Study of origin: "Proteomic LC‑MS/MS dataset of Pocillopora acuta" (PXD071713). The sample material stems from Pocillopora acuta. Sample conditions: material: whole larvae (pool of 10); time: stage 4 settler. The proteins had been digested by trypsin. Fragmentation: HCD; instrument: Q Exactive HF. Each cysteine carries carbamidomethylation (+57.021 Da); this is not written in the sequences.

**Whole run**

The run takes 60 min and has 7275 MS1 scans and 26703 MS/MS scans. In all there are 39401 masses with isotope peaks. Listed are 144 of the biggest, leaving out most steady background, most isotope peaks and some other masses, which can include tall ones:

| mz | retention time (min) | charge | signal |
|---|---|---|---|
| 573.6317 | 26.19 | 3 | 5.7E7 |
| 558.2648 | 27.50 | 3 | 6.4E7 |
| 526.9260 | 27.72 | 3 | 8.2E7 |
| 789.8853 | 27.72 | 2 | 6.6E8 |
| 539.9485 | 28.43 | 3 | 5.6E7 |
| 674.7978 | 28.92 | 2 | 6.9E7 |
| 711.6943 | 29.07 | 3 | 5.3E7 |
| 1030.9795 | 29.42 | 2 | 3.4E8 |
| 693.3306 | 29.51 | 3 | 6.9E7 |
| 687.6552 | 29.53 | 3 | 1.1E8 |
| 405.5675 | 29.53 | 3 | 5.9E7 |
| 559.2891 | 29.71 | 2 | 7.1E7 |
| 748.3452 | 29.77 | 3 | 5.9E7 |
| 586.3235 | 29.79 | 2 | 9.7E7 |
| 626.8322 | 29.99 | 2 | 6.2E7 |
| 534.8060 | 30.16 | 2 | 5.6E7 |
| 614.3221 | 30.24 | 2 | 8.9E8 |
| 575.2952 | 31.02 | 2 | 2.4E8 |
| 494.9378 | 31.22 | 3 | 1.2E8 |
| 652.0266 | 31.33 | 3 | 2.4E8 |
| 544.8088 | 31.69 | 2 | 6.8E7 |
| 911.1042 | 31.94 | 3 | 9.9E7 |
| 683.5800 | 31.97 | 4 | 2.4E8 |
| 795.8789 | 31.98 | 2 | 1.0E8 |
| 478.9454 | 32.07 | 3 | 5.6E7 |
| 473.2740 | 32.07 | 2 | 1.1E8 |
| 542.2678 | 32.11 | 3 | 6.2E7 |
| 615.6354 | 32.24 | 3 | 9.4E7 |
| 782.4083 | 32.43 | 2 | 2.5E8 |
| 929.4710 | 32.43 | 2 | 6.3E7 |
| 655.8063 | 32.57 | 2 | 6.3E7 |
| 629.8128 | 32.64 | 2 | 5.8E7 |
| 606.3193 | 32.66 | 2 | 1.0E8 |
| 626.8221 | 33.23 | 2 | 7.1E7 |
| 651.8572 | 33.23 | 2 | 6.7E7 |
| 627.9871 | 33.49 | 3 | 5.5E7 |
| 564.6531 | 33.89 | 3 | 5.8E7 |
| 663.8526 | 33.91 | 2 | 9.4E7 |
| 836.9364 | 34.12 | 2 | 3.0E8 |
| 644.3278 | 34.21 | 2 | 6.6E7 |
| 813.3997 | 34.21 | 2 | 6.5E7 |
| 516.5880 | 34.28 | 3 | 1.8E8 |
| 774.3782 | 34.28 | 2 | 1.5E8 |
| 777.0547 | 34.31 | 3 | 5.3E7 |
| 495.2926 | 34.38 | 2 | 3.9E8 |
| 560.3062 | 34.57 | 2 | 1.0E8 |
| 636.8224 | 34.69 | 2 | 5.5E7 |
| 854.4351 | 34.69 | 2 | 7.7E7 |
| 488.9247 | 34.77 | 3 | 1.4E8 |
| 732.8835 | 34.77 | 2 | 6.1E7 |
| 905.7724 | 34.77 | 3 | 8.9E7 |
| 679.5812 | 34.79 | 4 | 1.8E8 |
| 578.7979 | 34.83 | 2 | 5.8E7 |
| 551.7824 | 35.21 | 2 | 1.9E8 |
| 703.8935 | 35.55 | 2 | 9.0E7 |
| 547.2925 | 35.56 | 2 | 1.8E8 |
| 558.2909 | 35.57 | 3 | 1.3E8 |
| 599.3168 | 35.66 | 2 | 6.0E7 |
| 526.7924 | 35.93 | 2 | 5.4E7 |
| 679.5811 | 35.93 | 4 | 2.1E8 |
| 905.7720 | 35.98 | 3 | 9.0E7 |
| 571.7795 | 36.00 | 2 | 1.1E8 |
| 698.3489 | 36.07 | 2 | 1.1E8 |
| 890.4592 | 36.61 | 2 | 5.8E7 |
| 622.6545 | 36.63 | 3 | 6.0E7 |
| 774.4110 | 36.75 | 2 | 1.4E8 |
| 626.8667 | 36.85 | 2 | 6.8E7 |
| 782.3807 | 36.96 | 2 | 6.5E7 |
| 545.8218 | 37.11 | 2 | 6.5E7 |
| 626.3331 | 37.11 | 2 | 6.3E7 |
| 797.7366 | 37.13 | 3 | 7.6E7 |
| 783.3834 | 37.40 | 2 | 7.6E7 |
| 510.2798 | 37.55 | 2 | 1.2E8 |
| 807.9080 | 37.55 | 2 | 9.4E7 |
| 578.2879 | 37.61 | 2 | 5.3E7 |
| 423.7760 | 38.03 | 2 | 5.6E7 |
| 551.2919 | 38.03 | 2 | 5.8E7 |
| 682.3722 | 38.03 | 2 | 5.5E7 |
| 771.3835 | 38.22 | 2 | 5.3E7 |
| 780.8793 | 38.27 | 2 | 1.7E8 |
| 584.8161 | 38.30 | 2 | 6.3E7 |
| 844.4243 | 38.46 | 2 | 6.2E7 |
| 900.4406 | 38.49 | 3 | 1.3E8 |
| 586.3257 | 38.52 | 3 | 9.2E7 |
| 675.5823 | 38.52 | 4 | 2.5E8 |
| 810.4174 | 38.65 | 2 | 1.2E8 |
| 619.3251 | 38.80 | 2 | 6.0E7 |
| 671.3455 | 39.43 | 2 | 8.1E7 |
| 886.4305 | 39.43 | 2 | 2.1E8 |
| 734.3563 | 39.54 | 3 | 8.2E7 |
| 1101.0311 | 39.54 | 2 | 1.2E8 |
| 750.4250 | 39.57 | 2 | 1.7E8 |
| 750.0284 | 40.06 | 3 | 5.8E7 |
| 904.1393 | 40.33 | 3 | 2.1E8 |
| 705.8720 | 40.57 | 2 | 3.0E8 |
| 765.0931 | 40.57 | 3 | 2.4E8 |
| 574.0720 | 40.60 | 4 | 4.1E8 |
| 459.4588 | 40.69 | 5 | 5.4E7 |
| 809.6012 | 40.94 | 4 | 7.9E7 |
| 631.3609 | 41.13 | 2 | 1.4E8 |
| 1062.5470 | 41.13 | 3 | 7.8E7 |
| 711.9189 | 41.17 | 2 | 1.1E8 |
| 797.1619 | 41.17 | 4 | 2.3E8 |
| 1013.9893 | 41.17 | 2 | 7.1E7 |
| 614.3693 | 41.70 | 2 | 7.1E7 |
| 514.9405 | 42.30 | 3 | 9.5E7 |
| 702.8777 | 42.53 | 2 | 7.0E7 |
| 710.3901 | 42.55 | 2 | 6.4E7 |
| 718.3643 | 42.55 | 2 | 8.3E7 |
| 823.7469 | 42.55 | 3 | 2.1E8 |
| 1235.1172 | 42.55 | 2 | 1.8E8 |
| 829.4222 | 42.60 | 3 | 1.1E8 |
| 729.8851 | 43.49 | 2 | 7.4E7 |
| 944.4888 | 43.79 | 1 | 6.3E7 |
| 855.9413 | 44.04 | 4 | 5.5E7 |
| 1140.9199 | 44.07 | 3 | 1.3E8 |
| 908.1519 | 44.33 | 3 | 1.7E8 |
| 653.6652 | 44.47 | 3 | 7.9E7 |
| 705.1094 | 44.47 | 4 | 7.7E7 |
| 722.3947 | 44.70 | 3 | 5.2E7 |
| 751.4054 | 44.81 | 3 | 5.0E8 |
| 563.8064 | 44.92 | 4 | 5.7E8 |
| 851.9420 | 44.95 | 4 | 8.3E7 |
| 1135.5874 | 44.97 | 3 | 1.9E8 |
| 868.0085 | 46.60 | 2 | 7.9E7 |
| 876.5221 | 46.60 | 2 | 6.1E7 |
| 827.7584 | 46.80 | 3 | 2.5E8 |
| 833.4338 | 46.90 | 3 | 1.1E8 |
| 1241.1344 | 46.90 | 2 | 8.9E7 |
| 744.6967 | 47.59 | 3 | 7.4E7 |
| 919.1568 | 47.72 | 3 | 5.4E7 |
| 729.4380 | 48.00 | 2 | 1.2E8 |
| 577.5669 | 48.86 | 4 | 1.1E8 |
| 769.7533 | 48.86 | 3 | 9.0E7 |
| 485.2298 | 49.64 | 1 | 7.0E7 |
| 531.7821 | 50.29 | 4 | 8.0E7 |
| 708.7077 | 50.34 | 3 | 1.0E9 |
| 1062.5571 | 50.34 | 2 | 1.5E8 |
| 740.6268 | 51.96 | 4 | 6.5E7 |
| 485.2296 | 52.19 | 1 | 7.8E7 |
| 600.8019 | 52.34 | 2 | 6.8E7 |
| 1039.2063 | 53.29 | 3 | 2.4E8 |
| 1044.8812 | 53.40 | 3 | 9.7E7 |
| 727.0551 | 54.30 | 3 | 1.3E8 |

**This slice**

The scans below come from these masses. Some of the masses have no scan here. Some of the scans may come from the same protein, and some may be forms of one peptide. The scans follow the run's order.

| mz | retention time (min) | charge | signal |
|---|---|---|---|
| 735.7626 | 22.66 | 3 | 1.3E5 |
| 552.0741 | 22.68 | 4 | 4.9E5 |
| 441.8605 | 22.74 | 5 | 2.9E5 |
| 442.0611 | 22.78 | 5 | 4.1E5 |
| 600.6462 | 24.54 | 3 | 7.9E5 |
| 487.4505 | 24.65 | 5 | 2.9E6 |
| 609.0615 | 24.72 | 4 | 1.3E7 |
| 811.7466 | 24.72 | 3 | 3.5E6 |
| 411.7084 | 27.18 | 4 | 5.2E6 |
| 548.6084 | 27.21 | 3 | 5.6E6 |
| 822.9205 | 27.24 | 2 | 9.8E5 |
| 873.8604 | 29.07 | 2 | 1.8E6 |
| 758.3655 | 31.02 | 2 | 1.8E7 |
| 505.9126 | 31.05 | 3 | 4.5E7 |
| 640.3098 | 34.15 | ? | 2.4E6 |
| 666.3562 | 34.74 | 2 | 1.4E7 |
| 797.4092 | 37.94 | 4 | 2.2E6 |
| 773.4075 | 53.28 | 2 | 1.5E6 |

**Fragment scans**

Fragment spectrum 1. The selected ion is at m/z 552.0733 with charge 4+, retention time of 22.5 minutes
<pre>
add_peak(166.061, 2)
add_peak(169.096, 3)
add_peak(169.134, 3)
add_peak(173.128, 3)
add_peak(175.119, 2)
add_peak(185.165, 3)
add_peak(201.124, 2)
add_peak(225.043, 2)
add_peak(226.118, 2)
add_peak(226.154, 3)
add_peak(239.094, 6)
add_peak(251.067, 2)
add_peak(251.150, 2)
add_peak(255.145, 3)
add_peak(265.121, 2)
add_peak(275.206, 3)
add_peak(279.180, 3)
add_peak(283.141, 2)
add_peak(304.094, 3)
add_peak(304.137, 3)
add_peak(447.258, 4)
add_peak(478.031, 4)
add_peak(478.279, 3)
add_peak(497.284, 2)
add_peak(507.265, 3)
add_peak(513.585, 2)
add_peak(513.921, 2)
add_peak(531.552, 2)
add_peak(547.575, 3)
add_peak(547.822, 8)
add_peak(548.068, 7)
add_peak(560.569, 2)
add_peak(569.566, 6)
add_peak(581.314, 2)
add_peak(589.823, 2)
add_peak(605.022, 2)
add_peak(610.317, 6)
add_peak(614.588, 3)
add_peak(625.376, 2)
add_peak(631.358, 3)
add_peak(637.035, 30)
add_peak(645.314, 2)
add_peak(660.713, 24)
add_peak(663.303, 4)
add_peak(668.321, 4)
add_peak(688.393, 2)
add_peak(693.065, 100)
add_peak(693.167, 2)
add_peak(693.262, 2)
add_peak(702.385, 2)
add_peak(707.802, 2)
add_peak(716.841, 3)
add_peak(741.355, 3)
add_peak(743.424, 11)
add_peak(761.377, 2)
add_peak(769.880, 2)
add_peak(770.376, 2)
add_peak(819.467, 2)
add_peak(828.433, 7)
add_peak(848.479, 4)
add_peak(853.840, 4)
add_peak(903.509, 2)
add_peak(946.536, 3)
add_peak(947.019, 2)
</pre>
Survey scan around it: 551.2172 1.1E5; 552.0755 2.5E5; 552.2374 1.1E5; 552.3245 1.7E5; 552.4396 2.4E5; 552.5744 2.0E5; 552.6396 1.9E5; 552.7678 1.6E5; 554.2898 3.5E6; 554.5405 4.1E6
What it could be:
  KPAPVARPPLPPRPAYPQPR (prob. 0.90)
Source protein: ShKT domain-containing protein (PMEA_00027652, A0AAU9XQQ5, Pocillopora meandrina)
Fragment annotation:
169.10 → int. PA
175.12 → y1
226.12 → int. PQ
226.15 → b2
255.15 → y2-NH3
279.18 → b3-H2O
478.03 → y17^4
478.28 → y17^4 iso1
497.28 → y4
547.58 → precursor-H2O^4
547.82 → precursor-NH3^4
548.07 → precursor-NH3^4 iso1
581.31 → y10-NH3^2
589.82 → y10^2
637.04 → y17^3
660.71 → y18^3
693.07 → y19^3
743.42 → y13^2
828.43 → y7
848.48 → y15-NH3^2
946.54 → y17-NH3^2

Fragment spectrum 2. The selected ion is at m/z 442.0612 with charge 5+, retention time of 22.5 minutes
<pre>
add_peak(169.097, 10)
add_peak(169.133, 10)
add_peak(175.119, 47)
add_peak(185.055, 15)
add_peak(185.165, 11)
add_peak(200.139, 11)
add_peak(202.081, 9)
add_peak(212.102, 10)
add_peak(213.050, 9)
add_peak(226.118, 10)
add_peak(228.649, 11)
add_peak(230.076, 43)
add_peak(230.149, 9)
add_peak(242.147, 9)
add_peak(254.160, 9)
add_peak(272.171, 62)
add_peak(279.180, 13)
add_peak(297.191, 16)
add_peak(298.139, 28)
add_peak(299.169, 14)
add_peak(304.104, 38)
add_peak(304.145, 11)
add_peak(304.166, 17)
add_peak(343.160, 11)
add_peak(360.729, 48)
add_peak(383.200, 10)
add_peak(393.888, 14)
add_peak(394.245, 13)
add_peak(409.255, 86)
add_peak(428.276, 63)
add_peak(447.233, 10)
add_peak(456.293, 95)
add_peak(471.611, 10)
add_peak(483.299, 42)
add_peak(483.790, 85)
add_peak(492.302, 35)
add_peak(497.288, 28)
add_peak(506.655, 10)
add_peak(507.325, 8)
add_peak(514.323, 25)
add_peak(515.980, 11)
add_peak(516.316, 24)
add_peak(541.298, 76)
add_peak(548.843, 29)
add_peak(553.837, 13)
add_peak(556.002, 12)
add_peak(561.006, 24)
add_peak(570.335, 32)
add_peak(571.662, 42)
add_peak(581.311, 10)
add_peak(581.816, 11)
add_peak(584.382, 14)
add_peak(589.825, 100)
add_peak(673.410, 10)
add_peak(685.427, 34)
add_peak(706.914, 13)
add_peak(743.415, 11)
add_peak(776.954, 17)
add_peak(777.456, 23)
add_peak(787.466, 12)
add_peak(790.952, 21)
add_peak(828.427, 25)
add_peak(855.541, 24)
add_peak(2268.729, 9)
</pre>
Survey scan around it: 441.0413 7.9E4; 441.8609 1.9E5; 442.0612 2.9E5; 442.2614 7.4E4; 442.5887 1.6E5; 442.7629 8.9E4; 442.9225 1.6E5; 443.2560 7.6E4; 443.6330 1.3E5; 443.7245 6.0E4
What it could be:
  KPAPVARPPLPPRPAYPQPR selected as M+1 (prob. 0.99)
Source protein: ShKT domain-containing protein (PMEA_00027652, A0AAU9XQQ5, Pocillopora meandrina)
Fragment annotation:
169.10 → int. PA
175.12 → y1
226.12 → int. PQ
254.16 → y2-H2O
272.17 → y2
279.18 → b3-H2O
297.19 → b3
360.73 → b7^2
383.20 → y3-NH3
394.25 → b4
409.26 → b8^2
492.30 → b14^3
497.29 → y4
514.32 → b10^2
515.98 → b15^3
516.32 → b15^3 iso1
541.30 → y9^2
553.84 → b11-H2O^2
570.34 → b16^3
571.66 → y15^3
581.31 → y10-NH3^2
581.82 → y10-NH3^2 iso1
589.83 → y10^2
743.42 → y13^2
828.43 → y7

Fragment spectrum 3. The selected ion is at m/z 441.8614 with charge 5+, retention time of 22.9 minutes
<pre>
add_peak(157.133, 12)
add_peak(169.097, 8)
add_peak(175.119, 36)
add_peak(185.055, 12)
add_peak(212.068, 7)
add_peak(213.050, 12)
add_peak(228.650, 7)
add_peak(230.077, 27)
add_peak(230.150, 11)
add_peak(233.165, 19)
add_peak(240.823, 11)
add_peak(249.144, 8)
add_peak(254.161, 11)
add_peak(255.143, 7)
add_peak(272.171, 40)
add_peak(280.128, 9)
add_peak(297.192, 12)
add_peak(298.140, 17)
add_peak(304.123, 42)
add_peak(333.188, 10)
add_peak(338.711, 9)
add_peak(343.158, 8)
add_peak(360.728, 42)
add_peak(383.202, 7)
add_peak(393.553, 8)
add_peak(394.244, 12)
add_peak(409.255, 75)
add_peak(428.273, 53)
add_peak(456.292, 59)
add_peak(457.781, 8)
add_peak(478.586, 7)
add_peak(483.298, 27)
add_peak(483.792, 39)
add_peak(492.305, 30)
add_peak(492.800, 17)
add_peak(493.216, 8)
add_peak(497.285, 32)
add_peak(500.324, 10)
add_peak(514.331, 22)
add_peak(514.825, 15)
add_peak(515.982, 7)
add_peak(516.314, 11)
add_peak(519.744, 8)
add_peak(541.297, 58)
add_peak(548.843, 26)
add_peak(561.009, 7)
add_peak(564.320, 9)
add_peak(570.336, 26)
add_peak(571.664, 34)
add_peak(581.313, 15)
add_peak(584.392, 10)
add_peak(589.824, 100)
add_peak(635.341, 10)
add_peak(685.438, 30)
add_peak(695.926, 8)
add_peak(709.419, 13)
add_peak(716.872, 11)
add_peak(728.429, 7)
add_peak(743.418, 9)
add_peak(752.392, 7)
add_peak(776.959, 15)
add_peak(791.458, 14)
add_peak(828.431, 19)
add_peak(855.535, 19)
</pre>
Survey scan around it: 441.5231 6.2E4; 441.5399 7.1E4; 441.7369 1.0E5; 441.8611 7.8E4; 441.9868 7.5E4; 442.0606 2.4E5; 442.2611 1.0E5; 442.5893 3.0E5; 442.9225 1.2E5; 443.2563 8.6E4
Same neutral mass as scan 1, at another charge and at about the same time. Recurring here: scan 1's y1, y4, y7, y10^2 and y13^2.
What it could be:
  KPAPVARPPLPPRPAYPQPR (prob. 0.99)
Source protein: ShKT domain-containing protein (PMEA_00027652, A0AAU9XQQ5, Pocillopora meandrina)
Fragment annotation:
169.10 → int. PA
175.12 → y1
240.82 → b7^3
249.14 → y4^2
254.16 → y2-H2O
255.14 → y2-NH3
272.17 → y2
297.19 → b3
360.73 → b7^2
383.20 → y3-NH3
393.55 → y10^3
394.24 → b4
409.26 → b8^2
457.78 → b9^2
492.31 → b14^3
497.29 → y4
515.98 → b15^3
516.31 → b15^3 iso1
541.30 → y9^2
570.34 → b16^3
571.66 → y15^3
581.31 → y10-NH3^2
589.82 → y10^2
743.42 → y13^2
828.43 → y7

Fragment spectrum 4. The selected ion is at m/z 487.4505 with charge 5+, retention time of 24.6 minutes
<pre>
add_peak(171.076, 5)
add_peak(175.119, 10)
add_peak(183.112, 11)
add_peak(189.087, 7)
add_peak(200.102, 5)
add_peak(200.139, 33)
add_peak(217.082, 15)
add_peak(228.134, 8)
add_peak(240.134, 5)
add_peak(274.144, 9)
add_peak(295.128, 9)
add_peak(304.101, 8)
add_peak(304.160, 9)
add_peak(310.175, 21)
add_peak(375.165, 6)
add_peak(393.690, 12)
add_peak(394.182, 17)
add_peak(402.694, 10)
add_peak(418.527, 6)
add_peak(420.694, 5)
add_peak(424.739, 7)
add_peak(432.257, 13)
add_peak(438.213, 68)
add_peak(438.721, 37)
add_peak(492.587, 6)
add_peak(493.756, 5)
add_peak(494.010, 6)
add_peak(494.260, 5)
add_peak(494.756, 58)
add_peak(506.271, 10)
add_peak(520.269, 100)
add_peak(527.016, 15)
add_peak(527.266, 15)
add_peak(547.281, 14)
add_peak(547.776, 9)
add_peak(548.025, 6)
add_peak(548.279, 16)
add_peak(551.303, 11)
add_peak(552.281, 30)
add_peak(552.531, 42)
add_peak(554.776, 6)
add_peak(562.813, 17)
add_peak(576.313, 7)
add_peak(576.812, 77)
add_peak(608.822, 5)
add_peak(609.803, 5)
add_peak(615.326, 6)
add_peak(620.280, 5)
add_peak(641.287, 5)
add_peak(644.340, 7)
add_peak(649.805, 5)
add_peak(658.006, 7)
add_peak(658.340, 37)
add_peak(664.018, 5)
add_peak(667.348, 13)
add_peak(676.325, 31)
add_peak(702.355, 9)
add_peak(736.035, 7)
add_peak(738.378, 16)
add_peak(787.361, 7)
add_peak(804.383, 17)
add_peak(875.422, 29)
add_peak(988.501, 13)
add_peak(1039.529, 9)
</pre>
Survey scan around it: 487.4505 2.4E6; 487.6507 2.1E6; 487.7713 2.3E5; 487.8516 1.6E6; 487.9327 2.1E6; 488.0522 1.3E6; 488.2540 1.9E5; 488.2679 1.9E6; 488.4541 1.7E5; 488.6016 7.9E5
What it could be:
  NLTDEEKKPYNILAQEDKER (prob. 0.99)
Source protein: HMG box domain-containing protein (pdam_00008714, A0A3M6TG64, Pocillopora damicornis)
Fragment annotation:
175.12 → y1
189.09 → int. TD-CO
200.10 → int. AQ
200.14 → a2
217.08 → int. TD
228.13 → b2
274.14 → y4^2
304.16 → y2
375.17 → int. PYN
393.69 → y6-H2O^2
394.18 → y6-NH3^2
402.69 → y6^2
432.26 → y3
438.21 → y7^2
492.59 → y12^3
494.76 → y8^2
520.27 → b13^3
547.28 → y4
551.30 → y9^2
609.80 → b10^2
664.02 → y16^3
676.33 → y5
702.36 → y17^3
736.04 → y18^3
738.38 → y12^2
787.36 → y6-NH3
804.38 → y6
875.42 → y7
988.50 → y8

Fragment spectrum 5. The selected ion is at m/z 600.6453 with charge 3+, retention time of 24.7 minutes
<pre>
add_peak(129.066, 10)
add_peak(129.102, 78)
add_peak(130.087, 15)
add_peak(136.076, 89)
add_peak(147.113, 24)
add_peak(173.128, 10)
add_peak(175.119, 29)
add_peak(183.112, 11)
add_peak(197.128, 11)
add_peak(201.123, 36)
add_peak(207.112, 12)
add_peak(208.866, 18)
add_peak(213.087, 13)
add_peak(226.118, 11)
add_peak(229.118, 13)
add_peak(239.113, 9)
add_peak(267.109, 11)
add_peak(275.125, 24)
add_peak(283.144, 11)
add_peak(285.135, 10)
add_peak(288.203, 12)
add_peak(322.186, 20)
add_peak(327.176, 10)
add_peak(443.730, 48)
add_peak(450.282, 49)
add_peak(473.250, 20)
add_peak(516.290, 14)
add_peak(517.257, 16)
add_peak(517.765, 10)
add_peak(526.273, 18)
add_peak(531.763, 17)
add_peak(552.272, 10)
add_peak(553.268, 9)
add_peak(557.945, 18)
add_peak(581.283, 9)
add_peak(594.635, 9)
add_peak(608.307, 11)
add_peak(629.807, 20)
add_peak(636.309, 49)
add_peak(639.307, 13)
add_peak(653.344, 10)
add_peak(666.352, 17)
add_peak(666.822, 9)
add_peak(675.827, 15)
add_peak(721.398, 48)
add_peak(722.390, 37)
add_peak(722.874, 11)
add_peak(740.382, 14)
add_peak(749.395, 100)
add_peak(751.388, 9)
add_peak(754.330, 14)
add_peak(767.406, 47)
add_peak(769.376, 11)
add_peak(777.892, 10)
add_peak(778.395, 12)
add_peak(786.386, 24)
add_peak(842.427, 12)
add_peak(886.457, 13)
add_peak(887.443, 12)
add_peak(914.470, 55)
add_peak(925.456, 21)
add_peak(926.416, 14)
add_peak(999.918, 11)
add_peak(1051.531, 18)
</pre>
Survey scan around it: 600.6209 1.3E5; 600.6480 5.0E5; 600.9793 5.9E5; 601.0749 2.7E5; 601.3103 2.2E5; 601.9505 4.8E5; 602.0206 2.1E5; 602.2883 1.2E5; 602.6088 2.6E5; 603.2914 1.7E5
What it could be:
  RASSAYIHFTTDFRK (prob. 0.99)
Source protein: HMG box domain-containing protein (pdam_00008714, A0A3M6TG64, Pocillopora damicornis)
Fragment annotation:
129.10 → y1-H2O
130.09 → y1-NH3
136.08 → Imm-Y
147.11 → y1
285.14 → int. HF
443.73 → b8^2
450.28 → y3
473.25 → b5
517.26 → b9^2
526.27 → y8^2
594.64 → precursor-H2O^3
636.31 → b6
666.35 → y5
666.82 → b12-H2O^2
675.83 → b12^2
721.40 → a7
749.40 → b7
767.41 → y6
777.89 → y13-H2O^2
778.40 → y13-H2O^2 iso1
886.46 → b8
914.47 → y7
1051.53 → y8

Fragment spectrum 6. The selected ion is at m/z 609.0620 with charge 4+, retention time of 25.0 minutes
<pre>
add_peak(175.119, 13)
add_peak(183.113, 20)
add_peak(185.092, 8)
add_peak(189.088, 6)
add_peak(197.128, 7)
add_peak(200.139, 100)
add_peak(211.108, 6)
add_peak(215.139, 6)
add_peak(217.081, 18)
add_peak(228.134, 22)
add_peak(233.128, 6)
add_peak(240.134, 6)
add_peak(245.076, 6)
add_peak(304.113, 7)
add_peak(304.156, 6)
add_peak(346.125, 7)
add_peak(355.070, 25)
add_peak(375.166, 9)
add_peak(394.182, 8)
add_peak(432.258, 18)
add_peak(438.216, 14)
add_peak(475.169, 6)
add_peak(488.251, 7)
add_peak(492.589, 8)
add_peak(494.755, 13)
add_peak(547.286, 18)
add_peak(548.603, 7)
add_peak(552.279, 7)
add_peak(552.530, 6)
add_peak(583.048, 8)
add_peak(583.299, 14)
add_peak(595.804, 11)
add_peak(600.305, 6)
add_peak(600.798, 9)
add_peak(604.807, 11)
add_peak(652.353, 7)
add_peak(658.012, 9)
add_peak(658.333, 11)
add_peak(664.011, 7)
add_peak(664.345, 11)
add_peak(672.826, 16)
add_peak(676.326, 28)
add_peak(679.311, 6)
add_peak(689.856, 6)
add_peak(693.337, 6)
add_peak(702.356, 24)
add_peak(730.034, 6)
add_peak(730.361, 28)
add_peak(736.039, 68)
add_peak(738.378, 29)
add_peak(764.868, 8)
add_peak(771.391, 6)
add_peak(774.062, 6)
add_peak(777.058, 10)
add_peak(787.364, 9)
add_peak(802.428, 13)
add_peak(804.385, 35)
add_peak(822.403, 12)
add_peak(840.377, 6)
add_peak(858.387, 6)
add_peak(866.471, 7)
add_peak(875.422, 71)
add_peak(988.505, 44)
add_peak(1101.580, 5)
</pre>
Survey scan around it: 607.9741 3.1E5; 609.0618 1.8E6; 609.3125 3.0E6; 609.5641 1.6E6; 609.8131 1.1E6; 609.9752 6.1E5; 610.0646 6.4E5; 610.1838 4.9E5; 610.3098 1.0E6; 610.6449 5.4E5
The same neutral mass as scan 4, in a different charge state and at about the same time. Recurring here: scan 4's y7^2, y8, y8^2, y12^2, y12^3, y16^3, y17^3 and y18^3.
What it could be:
  NLTDEEKKPYNILAQEDKER (prob. 0.99)
Source protein: HMG box domain-containing protein (pdam_00008714, A0A3M6TG64, Pocillopora damicornis)
Fragment annotation:
175.12 → y1
189.09 → int. TD-CO
197.13 → int. LT-H2O
200.14 → a2
211.11 → b2-NH3
215.14 → int. LT
217.08 → int. TD
228.13 → b2
245.08 → int. DE
346.13 → int. TDE
375.17 → int. PYN
394.18 → y6-NH3^2
432.26 → y3
438.22 → y7^2
475.17 → int. TDEE
488.25 → int. PYNI
492.59 → y12^3
494.76 → y8^2
547.29 → y4
552.28 → y18^4
552.53 → y18^4 iso1
600.80 → b10-H2O^2
604.81 → precursor-NH3^4
664.01 → y16^3
664.35 → y16^3 iso1
676.33 → y5
689.86 → y11^2
702.36 → y17^3
736.04 → y18^3
738.38 → y12^2
771.39 → b13-NH3^2
787.36 → y6-NH3
802.43 → y13^2
804.39 → y6
858.39 → y7-NH3
866.47 → y14^2
875.42 → y7
988.51 → y8
1101.58 → y9

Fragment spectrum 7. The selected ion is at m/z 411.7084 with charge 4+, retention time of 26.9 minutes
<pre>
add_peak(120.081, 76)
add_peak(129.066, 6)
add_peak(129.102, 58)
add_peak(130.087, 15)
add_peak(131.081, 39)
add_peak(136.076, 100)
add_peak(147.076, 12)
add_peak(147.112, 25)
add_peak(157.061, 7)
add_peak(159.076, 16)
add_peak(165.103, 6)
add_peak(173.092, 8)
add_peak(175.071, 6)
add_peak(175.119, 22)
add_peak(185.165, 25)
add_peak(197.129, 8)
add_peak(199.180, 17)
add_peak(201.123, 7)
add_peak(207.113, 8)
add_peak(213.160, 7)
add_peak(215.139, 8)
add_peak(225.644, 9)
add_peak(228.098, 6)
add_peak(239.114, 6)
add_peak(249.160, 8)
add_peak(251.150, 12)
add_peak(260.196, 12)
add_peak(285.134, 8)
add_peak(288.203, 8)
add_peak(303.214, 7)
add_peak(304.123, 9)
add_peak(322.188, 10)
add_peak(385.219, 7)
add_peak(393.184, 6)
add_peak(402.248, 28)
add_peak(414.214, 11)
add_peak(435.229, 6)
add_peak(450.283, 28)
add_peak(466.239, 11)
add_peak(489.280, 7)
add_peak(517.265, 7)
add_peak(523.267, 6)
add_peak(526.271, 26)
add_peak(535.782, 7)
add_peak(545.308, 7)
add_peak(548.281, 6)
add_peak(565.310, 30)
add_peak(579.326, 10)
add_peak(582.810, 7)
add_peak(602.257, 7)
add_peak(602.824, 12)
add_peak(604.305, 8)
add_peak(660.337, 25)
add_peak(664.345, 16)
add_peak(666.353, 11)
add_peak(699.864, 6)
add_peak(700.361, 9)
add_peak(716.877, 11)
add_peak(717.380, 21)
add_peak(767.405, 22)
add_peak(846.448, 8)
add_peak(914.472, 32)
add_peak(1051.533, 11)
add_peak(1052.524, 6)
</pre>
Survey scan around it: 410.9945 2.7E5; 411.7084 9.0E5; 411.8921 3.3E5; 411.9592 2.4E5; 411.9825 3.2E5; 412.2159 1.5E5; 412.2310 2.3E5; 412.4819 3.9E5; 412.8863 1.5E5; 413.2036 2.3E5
Relative to scan 5, the neutral mass is about 156.11 Da lighter. Recurring here: scan 5's y1, y3, y5, y6, y7, y8 and y8^2.
What it could be:
  ASSAYIHFTTDFRK (prob. 0.99)
Source protein: HMG box domain-containing protein (pdam_00008714, A0A3M6TG64, Pocillopora damicornis)
Fragment annotation:
120.08 → Imm-F
129.10 → y1-H2O
130.09 → y1-NH3
131.08 → a2
136.08 → Imm-Y
147.08 → int. SS-CO
147.11 → y1
157.06 → int. SS-H2O
159.08 → b2
175.07 → int. SS
225.64 → y3^2
228.10 → b3-H2O
251.15 → int. IH
285.13 → int. HF
303.21 → y2
414.21 → int. YIH
450.28 → y3
517.27 → y8-H2O^2
526.27 → y8^2
548.28 → y4-NH3
565.31 → y4
582.81 → y9^2
664.35 → y10^2
666.35 → y5
699.86 → y11^2
700.36 → y11^2 iso1
767.41 → y6
914.47 → y7
1051.53 → y8

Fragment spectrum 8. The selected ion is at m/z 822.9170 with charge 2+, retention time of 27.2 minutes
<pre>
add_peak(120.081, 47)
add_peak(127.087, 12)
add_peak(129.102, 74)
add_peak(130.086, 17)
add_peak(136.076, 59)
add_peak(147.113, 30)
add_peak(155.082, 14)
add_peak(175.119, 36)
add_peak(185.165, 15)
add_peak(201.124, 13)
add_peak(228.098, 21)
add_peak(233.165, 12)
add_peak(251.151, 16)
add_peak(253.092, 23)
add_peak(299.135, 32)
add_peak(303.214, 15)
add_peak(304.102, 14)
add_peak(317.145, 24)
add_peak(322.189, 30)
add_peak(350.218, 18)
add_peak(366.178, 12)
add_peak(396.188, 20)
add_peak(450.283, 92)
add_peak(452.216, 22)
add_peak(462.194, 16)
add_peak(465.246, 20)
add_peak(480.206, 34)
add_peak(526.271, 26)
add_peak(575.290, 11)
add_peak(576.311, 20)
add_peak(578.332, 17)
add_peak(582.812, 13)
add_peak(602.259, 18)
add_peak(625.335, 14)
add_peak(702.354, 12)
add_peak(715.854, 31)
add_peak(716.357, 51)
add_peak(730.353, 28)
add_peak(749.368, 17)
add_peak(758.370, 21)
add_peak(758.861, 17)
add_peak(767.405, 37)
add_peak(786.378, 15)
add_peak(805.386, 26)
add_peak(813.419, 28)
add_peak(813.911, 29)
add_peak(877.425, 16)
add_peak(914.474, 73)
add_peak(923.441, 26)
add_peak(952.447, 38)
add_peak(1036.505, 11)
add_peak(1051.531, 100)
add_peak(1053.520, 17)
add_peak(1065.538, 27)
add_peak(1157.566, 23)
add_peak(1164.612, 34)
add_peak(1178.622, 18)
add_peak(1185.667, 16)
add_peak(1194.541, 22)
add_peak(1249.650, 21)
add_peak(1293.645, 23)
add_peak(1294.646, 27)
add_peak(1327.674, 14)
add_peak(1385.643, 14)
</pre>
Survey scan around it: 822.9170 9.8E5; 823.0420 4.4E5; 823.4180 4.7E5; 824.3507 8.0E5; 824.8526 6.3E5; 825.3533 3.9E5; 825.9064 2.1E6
What it could be:
  ASSAYIHFTTDFRK selected as M+1 (prob. 0.99)
Source protein: HMG box domain-containing protein (pdam_00008714, A0A3M6TG64, Pocillopora damicornis)
Fragment annotation:
120.08 → Imm-F
129.10 → y1-H2O
130.09 → y1-NH3
136.08 → Imm-Y
147.11 → y1
228.10 → b3-H2O
251.15 → int. IH
299.14 → b4-H2O
303.21 → y2
317.15 → b4
450.28 → y3
452.22 → a5
462.19 → b5-H2O
480.21 → b5
526.27 → y8^2
582.81 → y9^2
702.35 → a7
730.35 → b7
749.37 → b13^2
767.41 → y6
877.43 → b8
914.47 → y7
1051.53 → y8
1164.61 → y9
1194.54 → b11
1327.67 → y10

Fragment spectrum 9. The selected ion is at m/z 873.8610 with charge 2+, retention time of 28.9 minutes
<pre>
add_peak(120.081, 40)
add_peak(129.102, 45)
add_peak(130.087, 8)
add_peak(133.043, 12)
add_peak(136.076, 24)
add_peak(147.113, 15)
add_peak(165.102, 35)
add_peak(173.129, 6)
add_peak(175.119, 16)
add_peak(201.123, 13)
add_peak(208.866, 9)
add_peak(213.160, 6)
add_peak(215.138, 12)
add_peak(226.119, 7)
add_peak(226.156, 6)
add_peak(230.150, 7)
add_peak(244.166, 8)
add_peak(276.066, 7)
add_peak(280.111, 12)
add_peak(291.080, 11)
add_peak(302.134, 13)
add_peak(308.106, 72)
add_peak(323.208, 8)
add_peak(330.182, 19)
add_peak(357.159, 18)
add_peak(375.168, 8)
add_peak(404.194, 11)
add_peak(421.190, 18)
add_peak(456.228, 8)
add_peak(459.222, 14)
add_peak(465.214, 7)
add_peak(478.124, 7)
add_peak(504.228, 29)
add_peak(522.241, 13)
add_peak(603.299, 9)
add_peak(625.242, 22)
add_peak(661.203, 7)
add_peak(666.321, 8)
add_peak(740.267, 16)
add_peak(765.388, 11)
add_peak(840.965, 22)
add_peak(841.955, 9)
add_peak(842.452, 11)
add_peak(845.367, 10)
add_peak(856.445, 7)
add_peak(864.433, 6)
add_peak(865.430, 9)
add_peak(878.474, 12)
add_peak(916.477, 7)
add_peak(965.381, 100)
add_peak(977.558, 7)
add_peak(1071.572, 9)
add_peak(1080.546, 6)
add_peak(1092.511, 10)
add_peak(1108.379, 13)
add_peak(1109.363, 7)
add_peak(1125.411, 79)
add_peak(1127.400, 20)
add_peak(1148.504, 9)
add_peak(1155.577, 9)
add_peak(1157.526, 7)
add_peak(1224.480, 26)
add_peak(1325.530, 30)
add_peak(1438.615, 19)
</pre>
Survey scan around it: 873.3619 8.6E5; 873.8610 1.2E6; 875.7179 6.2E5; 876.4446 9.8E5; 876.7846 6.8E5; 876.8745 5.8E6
What it could be:
  FCLTVCPQDCCSAK selected as M+1 (prob. 0.99)
Source protein: ShKT domain-containing protein (PMEA_00027652, A0AAU9XQQ5, Pocillopora meandrina)
Fragment annotation:
120.08 → Imm-F
129.10 → y1-H2O
130.09 → y1-NH3
133.04 → Imm-C(cam)
147.11 → y1
201.12 → y2-NH3
215.14 → int. LT
226.12 → int. PQ
276.07 → int. DC
280.11 → a2
308.11 → b2
357.16 → int. VCP
375.17 → int. CLT
421.19 → b3
465.21 → y4
504.23 → b4-H2O
522.24 → b4
603.30 → b5-H2O
625.24 → y5
661.20 → int. PQDCC
740.27 → y6
965.38 → y8
1108.38 → y9-NH3
1125.41 → y9
1224.48 → y10
1325.53 → y11
1438.62 → y12

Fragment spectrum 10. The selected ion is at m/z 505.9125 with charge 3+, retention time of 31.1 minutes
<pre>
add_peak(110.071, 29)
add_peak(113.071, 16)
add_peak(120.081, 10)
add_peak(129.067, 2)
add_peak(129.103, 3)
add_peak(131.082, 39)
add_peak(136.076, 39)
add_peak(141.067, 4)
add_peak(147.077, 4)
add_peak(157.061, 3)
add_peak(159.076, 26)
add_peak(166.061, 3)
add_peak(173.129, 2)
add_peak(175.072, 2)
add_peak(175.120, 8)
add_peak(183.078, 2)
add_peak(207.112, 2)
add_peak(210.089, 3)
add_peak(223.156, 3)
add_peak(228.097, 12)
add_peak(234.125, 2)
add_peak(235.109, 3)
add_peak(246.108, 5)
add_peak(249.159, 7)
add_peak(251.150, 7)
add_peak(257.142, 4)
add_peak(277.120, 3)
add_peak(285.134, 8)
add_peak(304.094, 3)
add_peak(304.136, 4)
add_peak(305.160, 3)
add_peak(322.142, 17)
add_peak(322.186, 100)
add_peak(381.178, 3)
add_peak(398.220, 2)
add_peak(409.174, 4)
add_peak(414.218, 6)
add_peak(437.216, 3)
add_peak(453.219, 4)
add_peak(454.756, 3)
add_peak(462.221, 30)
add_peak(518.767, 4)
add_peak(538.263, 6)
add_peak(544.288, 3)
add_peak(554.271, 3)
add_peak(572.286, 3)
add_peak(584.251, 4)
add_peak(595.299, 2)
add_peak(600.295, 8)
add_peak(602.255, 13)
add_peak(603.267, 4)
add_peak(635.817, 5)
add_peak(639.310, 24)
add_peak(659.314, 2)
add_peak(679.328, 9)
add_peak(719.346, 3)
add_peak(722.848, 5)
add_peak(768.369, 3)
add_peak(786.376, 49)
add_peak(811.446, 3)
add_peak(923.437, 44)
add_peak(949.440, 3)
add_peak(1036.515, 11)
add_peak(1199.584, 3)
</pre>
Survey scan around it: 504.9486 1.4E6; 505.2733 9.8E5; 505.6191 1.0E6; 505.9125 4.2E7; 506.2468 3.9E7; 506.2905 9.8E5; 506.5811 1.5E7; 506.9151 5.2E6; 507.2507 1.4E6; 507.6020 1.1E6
Compared with scan 7, the neutral mass is about 128.09 Da lighter. Shared peaks include that scan's b2. Shifted by that mass: that scan's y2 to 175.12 (y1 here), y3 to 322.19 (y2 here), y4 to 437.22 (y3 here), y5 to 538.26 (y4 here), y6 to 639.31 (y5 here).
What it could be:
  ASSAYIHFTTDFR (prob. 0.99)
Source protein: HMG box domain-containing protein (pdam_00008714, A0A3M6TG64, Pocillopora damicornis)
Fragment annotation:
110.07 → Imm-H
120.08 → Imm-F
131.08 → a2
136.08 → Imm-Y
141.07 → b2-H2O
147.08 → int. SS-CO
157.06 → int. SS-H2O
159.08 → b2
175.07 → int. SS
175.12 → y1
207.11 → int. AY-CO
223.16 → int. IH-CO
228.10 → b3-H2O
235.11 → int. AY
246.11 → b3
251.15 → int. IH
257.14 → int. HF-CO
285.13 → int. HF
305.16 → y2-NH3
322.14 → int. SAY
322.19 → y2
398.22 → int. IHF
409.17 → int. SSAY
437.22 → y3
453.22 → y7-H2O^2
462.22 → y7^2
518.77 → y8^2
538.26 → y4
600.30 → y9^2
635.82 → y10^2
639.31 → y5
679.33 → y11^2
722.85 → y12^2
768.37 → y6-H2O
786.38 → y6
923.44 → y7
1036.52 → y8
1199.58 → y9

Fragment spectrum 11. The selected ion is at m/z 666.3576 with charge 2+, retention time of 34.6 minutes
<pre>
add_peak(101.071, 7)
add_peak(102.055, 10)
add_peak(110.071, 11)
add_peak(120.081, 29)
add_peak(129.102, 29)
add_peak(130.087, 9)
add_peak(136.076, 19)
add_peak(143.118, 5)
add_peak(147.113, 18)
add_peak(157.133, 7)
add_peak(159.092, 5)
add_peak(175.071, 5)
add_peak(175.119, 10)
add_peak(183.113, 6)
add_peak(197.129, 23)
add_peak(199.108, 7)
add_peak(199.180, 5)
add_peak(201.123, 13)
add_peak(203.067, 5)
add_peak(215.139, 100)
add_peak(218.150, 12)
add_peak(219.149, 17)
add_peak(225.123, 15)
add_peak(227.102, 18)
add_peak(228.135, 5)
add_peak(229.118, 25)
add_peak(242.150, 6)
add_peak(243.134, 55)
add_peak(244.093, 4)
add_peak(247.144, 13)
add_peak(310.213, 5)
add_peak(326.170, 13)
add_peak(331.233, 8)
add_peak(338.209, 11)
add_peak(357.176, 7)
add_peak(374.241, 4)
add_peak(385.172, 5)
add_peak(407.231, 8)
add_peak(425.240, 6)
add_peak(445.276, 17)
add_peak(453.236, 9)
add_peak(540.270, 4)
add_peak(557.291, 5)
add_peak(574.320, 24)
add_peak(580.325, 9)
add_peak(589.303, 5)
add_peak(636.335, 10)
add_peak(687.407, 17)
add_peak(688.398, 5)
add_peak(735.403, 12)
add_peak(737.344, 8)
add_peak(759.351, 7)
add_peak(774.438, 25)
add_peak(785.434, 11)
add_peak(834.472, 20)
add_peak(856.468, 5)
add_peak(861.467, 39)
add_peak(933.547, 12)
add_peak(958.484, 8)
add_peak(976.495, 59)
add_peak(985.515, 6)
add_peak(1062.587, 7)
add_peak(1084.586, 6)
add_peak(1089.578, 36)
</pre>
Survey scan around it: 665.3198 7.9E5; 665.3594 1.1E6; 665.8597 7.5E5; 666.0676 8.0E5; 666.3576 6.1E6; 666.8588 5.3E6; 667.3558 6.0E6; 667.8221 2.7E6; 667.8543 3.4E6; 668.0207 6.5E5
What it could be:
  ELLDSSIENLAK (prob. 0.99)
Source protein: ShKT domain-containing protein (PMEA_00027652, A0AAU9XQQ5, Pocillopora meandrina)
Fragment annotation:
102.06 → a1
129.10 → y1-H2O
130.09 → y1-NH3
147.11 → y1
175.07 → int. SS
201.12 → y2-NH3
203.07 → int. DS
215.14 → a2
218.15 → y2
225.12 → b2-H2O
228.14 → int. NL
229.12 → int. LD
243.13 → b2
244.09 → int. EN
331.23 → y3
338.21 → b3-H2O
357.18 → int. IEN
445.28 → y4
453.24 → b4-H2O
540.27 → b5-H2O
557.29 → y5-NH3
574.32 → y5
687.41 → y6
774.44 → y7
861.47 → y8
958.48 → y9-H2O
976.50 → y9
1089.58 → y10

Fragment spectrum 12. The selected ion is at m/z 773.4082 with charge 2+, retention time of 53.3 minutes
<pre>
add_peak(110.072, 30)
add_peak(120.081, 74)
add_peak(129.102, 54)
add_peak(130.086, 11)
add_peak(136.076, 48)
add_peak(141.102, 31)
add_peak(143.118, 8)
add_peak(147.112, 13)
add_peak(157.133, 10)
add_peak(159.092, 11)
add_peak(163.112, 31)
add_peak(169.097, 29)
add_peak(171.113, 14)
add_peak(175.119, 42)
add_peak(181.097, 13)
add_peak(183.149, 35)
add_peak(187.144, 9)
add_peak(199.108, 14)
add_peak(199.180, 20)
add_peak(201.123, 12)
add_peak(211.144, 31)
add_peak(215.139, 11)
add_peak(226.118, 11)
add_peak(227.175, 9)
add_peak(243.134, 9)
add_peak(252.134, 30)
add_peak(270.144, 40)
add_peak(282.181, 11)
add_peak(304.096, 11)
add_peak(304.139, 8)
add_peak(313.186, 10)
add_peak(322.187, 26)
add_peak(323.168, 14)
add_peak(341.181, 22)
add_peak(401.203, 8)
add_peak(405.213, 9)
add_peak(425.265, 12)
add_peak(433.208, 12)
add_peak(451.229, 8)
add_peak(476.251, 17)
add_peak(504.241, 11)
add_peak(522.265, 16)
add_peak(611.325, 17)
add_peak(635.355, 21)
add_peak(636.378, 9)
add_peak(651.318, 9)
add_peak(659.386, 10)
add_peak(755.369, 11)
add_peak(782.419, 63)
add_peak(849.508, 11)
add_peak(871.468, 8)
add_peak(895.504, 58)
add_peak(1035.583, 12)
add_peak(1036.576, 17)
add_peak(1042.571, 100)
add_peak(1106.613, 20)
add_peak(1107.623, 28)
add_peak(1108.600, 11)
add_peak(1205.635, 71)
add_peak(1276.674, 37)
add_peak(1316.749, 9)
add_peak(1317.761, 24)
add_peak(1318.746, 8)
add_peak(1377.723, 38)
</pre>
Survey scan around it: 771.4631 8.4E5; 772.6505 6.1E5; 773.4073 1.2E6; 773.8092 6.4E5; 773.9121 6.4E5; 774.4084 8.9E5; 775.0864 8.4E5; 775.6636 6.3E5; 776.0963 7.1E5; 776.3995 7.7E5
What it could be:
  APTAYFIFLAEFR (prob. 0.99)
Source protein: HMG box domain-containing protein (pdam_00008714, A0A3M6TG64, Pocillopora damicornis)
Fragment annotation:
120.08 → Imm-F
136.08 → Imm-Y
141.10 → a2
169.10 → b2
171.11 → int. PT-CO
175.12 → y1
181.10 → int. PT-H2O
199.11 → int. PT
252.13 → b3-H2O
270.14 → b3
313.19 → a4
322.19 → y2
323.17 → b4-H2O
341.18 → b4
433.21 → int. PTAY
451.23 → y3
476.25 → a5
504.24 → b5
522.27 → y4
635.36 → y5
651.32 → b6
782.42 → y6
895.50 → y7
1042.57 → y8
1205.64 → y9
1276.67 → y10
1377.72 → y11

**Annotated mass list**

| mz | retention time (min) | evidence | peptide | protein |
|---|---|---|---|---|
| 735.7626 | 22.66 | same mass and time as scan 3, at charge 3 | KPAPVARPPLPPRPAYPQPR | ShKT domain-containing protein (A0AAU9XQQ5) |
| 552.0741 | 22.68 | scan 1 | KPAPVARPPLPPRPAYPQPR | ShKT domain-containing protein (A0AAU9XQQ5) |
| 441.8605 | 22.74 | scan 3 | KPAPVARPPLPPRPAYPQPR | ShKT domain-containing protein (A0AAU9XQQ5) |
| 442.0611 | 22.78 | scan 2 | KPAPVARPPLPPRPAYPQPR selected as M+1 | ShKT domain-containing protein (A0AAU9XQQ5) |
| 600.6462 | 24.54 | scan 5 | RASSAYIHFTTDFRK | HMG box domain-containing protein (A0A3M6TG64) |
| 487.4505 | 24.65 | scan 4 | NLTDEEKKPYNILAQEDKER | HMG box domain-containing protein (A0A3M6TG64) |
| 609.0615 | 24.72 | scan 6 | NLTDEEKKPYNILAQEDKER | HMG box domain-containing protein (A0A3M6TG64) |
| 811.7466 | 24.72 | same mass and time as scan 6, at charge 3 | NLTDEEKKPYNILAQEDKER | HMG box domain-containing protein (A0A3M6TG64) |
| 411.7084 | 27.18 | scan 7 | ASSAYIHFTTDFRK | HMG box domain-containing protein (A0A3M6TG64) |
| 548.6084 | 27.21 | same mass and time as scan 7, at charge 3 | ASSAYIHFTTDFRK | HMG box domain-containing protein (A0A3M6TG64) |
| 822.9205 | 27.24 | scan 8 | ASSAYIHFTTDFRK selected as M+1 | HMG box domain-containing protein (A0A3M6TG64) |
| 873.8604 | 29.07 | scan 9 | FCLTVCPQDCCSAK selected as M+1 | ShKT domain-containing protein (A0AAU9XQQ5) |
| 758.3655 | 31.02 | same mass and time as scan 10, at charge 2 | ASSAYIHFTTDFR | HMG box domain-containing protein (A0A3M6TG64) |
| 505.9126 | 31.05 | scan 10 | ASSAYIHFTTDFR | HMG box domain-containing protein (A0A3M6TG64) |
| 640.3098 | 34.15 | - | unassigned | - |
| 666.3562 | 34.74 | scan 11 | ELLDSSIENLAK | ShKT domain-containing protein (A0AAU9XQQ5) |
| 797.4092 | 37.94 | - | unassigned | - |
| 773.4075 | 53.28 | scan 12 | APTAYFIFLAEFR | HMG box domain-containing protein (A0A3M6TG64) |

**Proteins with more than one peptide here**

- Scans 1, 2, 3, 9 and 11: 3 peptides of ShKT domain-containing protein (PMEA_00027652, A0AAU9XQQ5, Pocillopora meandrina). These scans cover residues 1252-1263, 2051-2070 and 2291-2304 of its 2531 residues.
- Scans 4, 5, 6, 7, 8, 10 and 12: 5 peptides of HMG box domain-containing protein (pdam_00008714, A0A3M6TG64, Pocillopora damicornis). These scans cover residues 43-57, 86-105 and 124-136 of its 287 residues.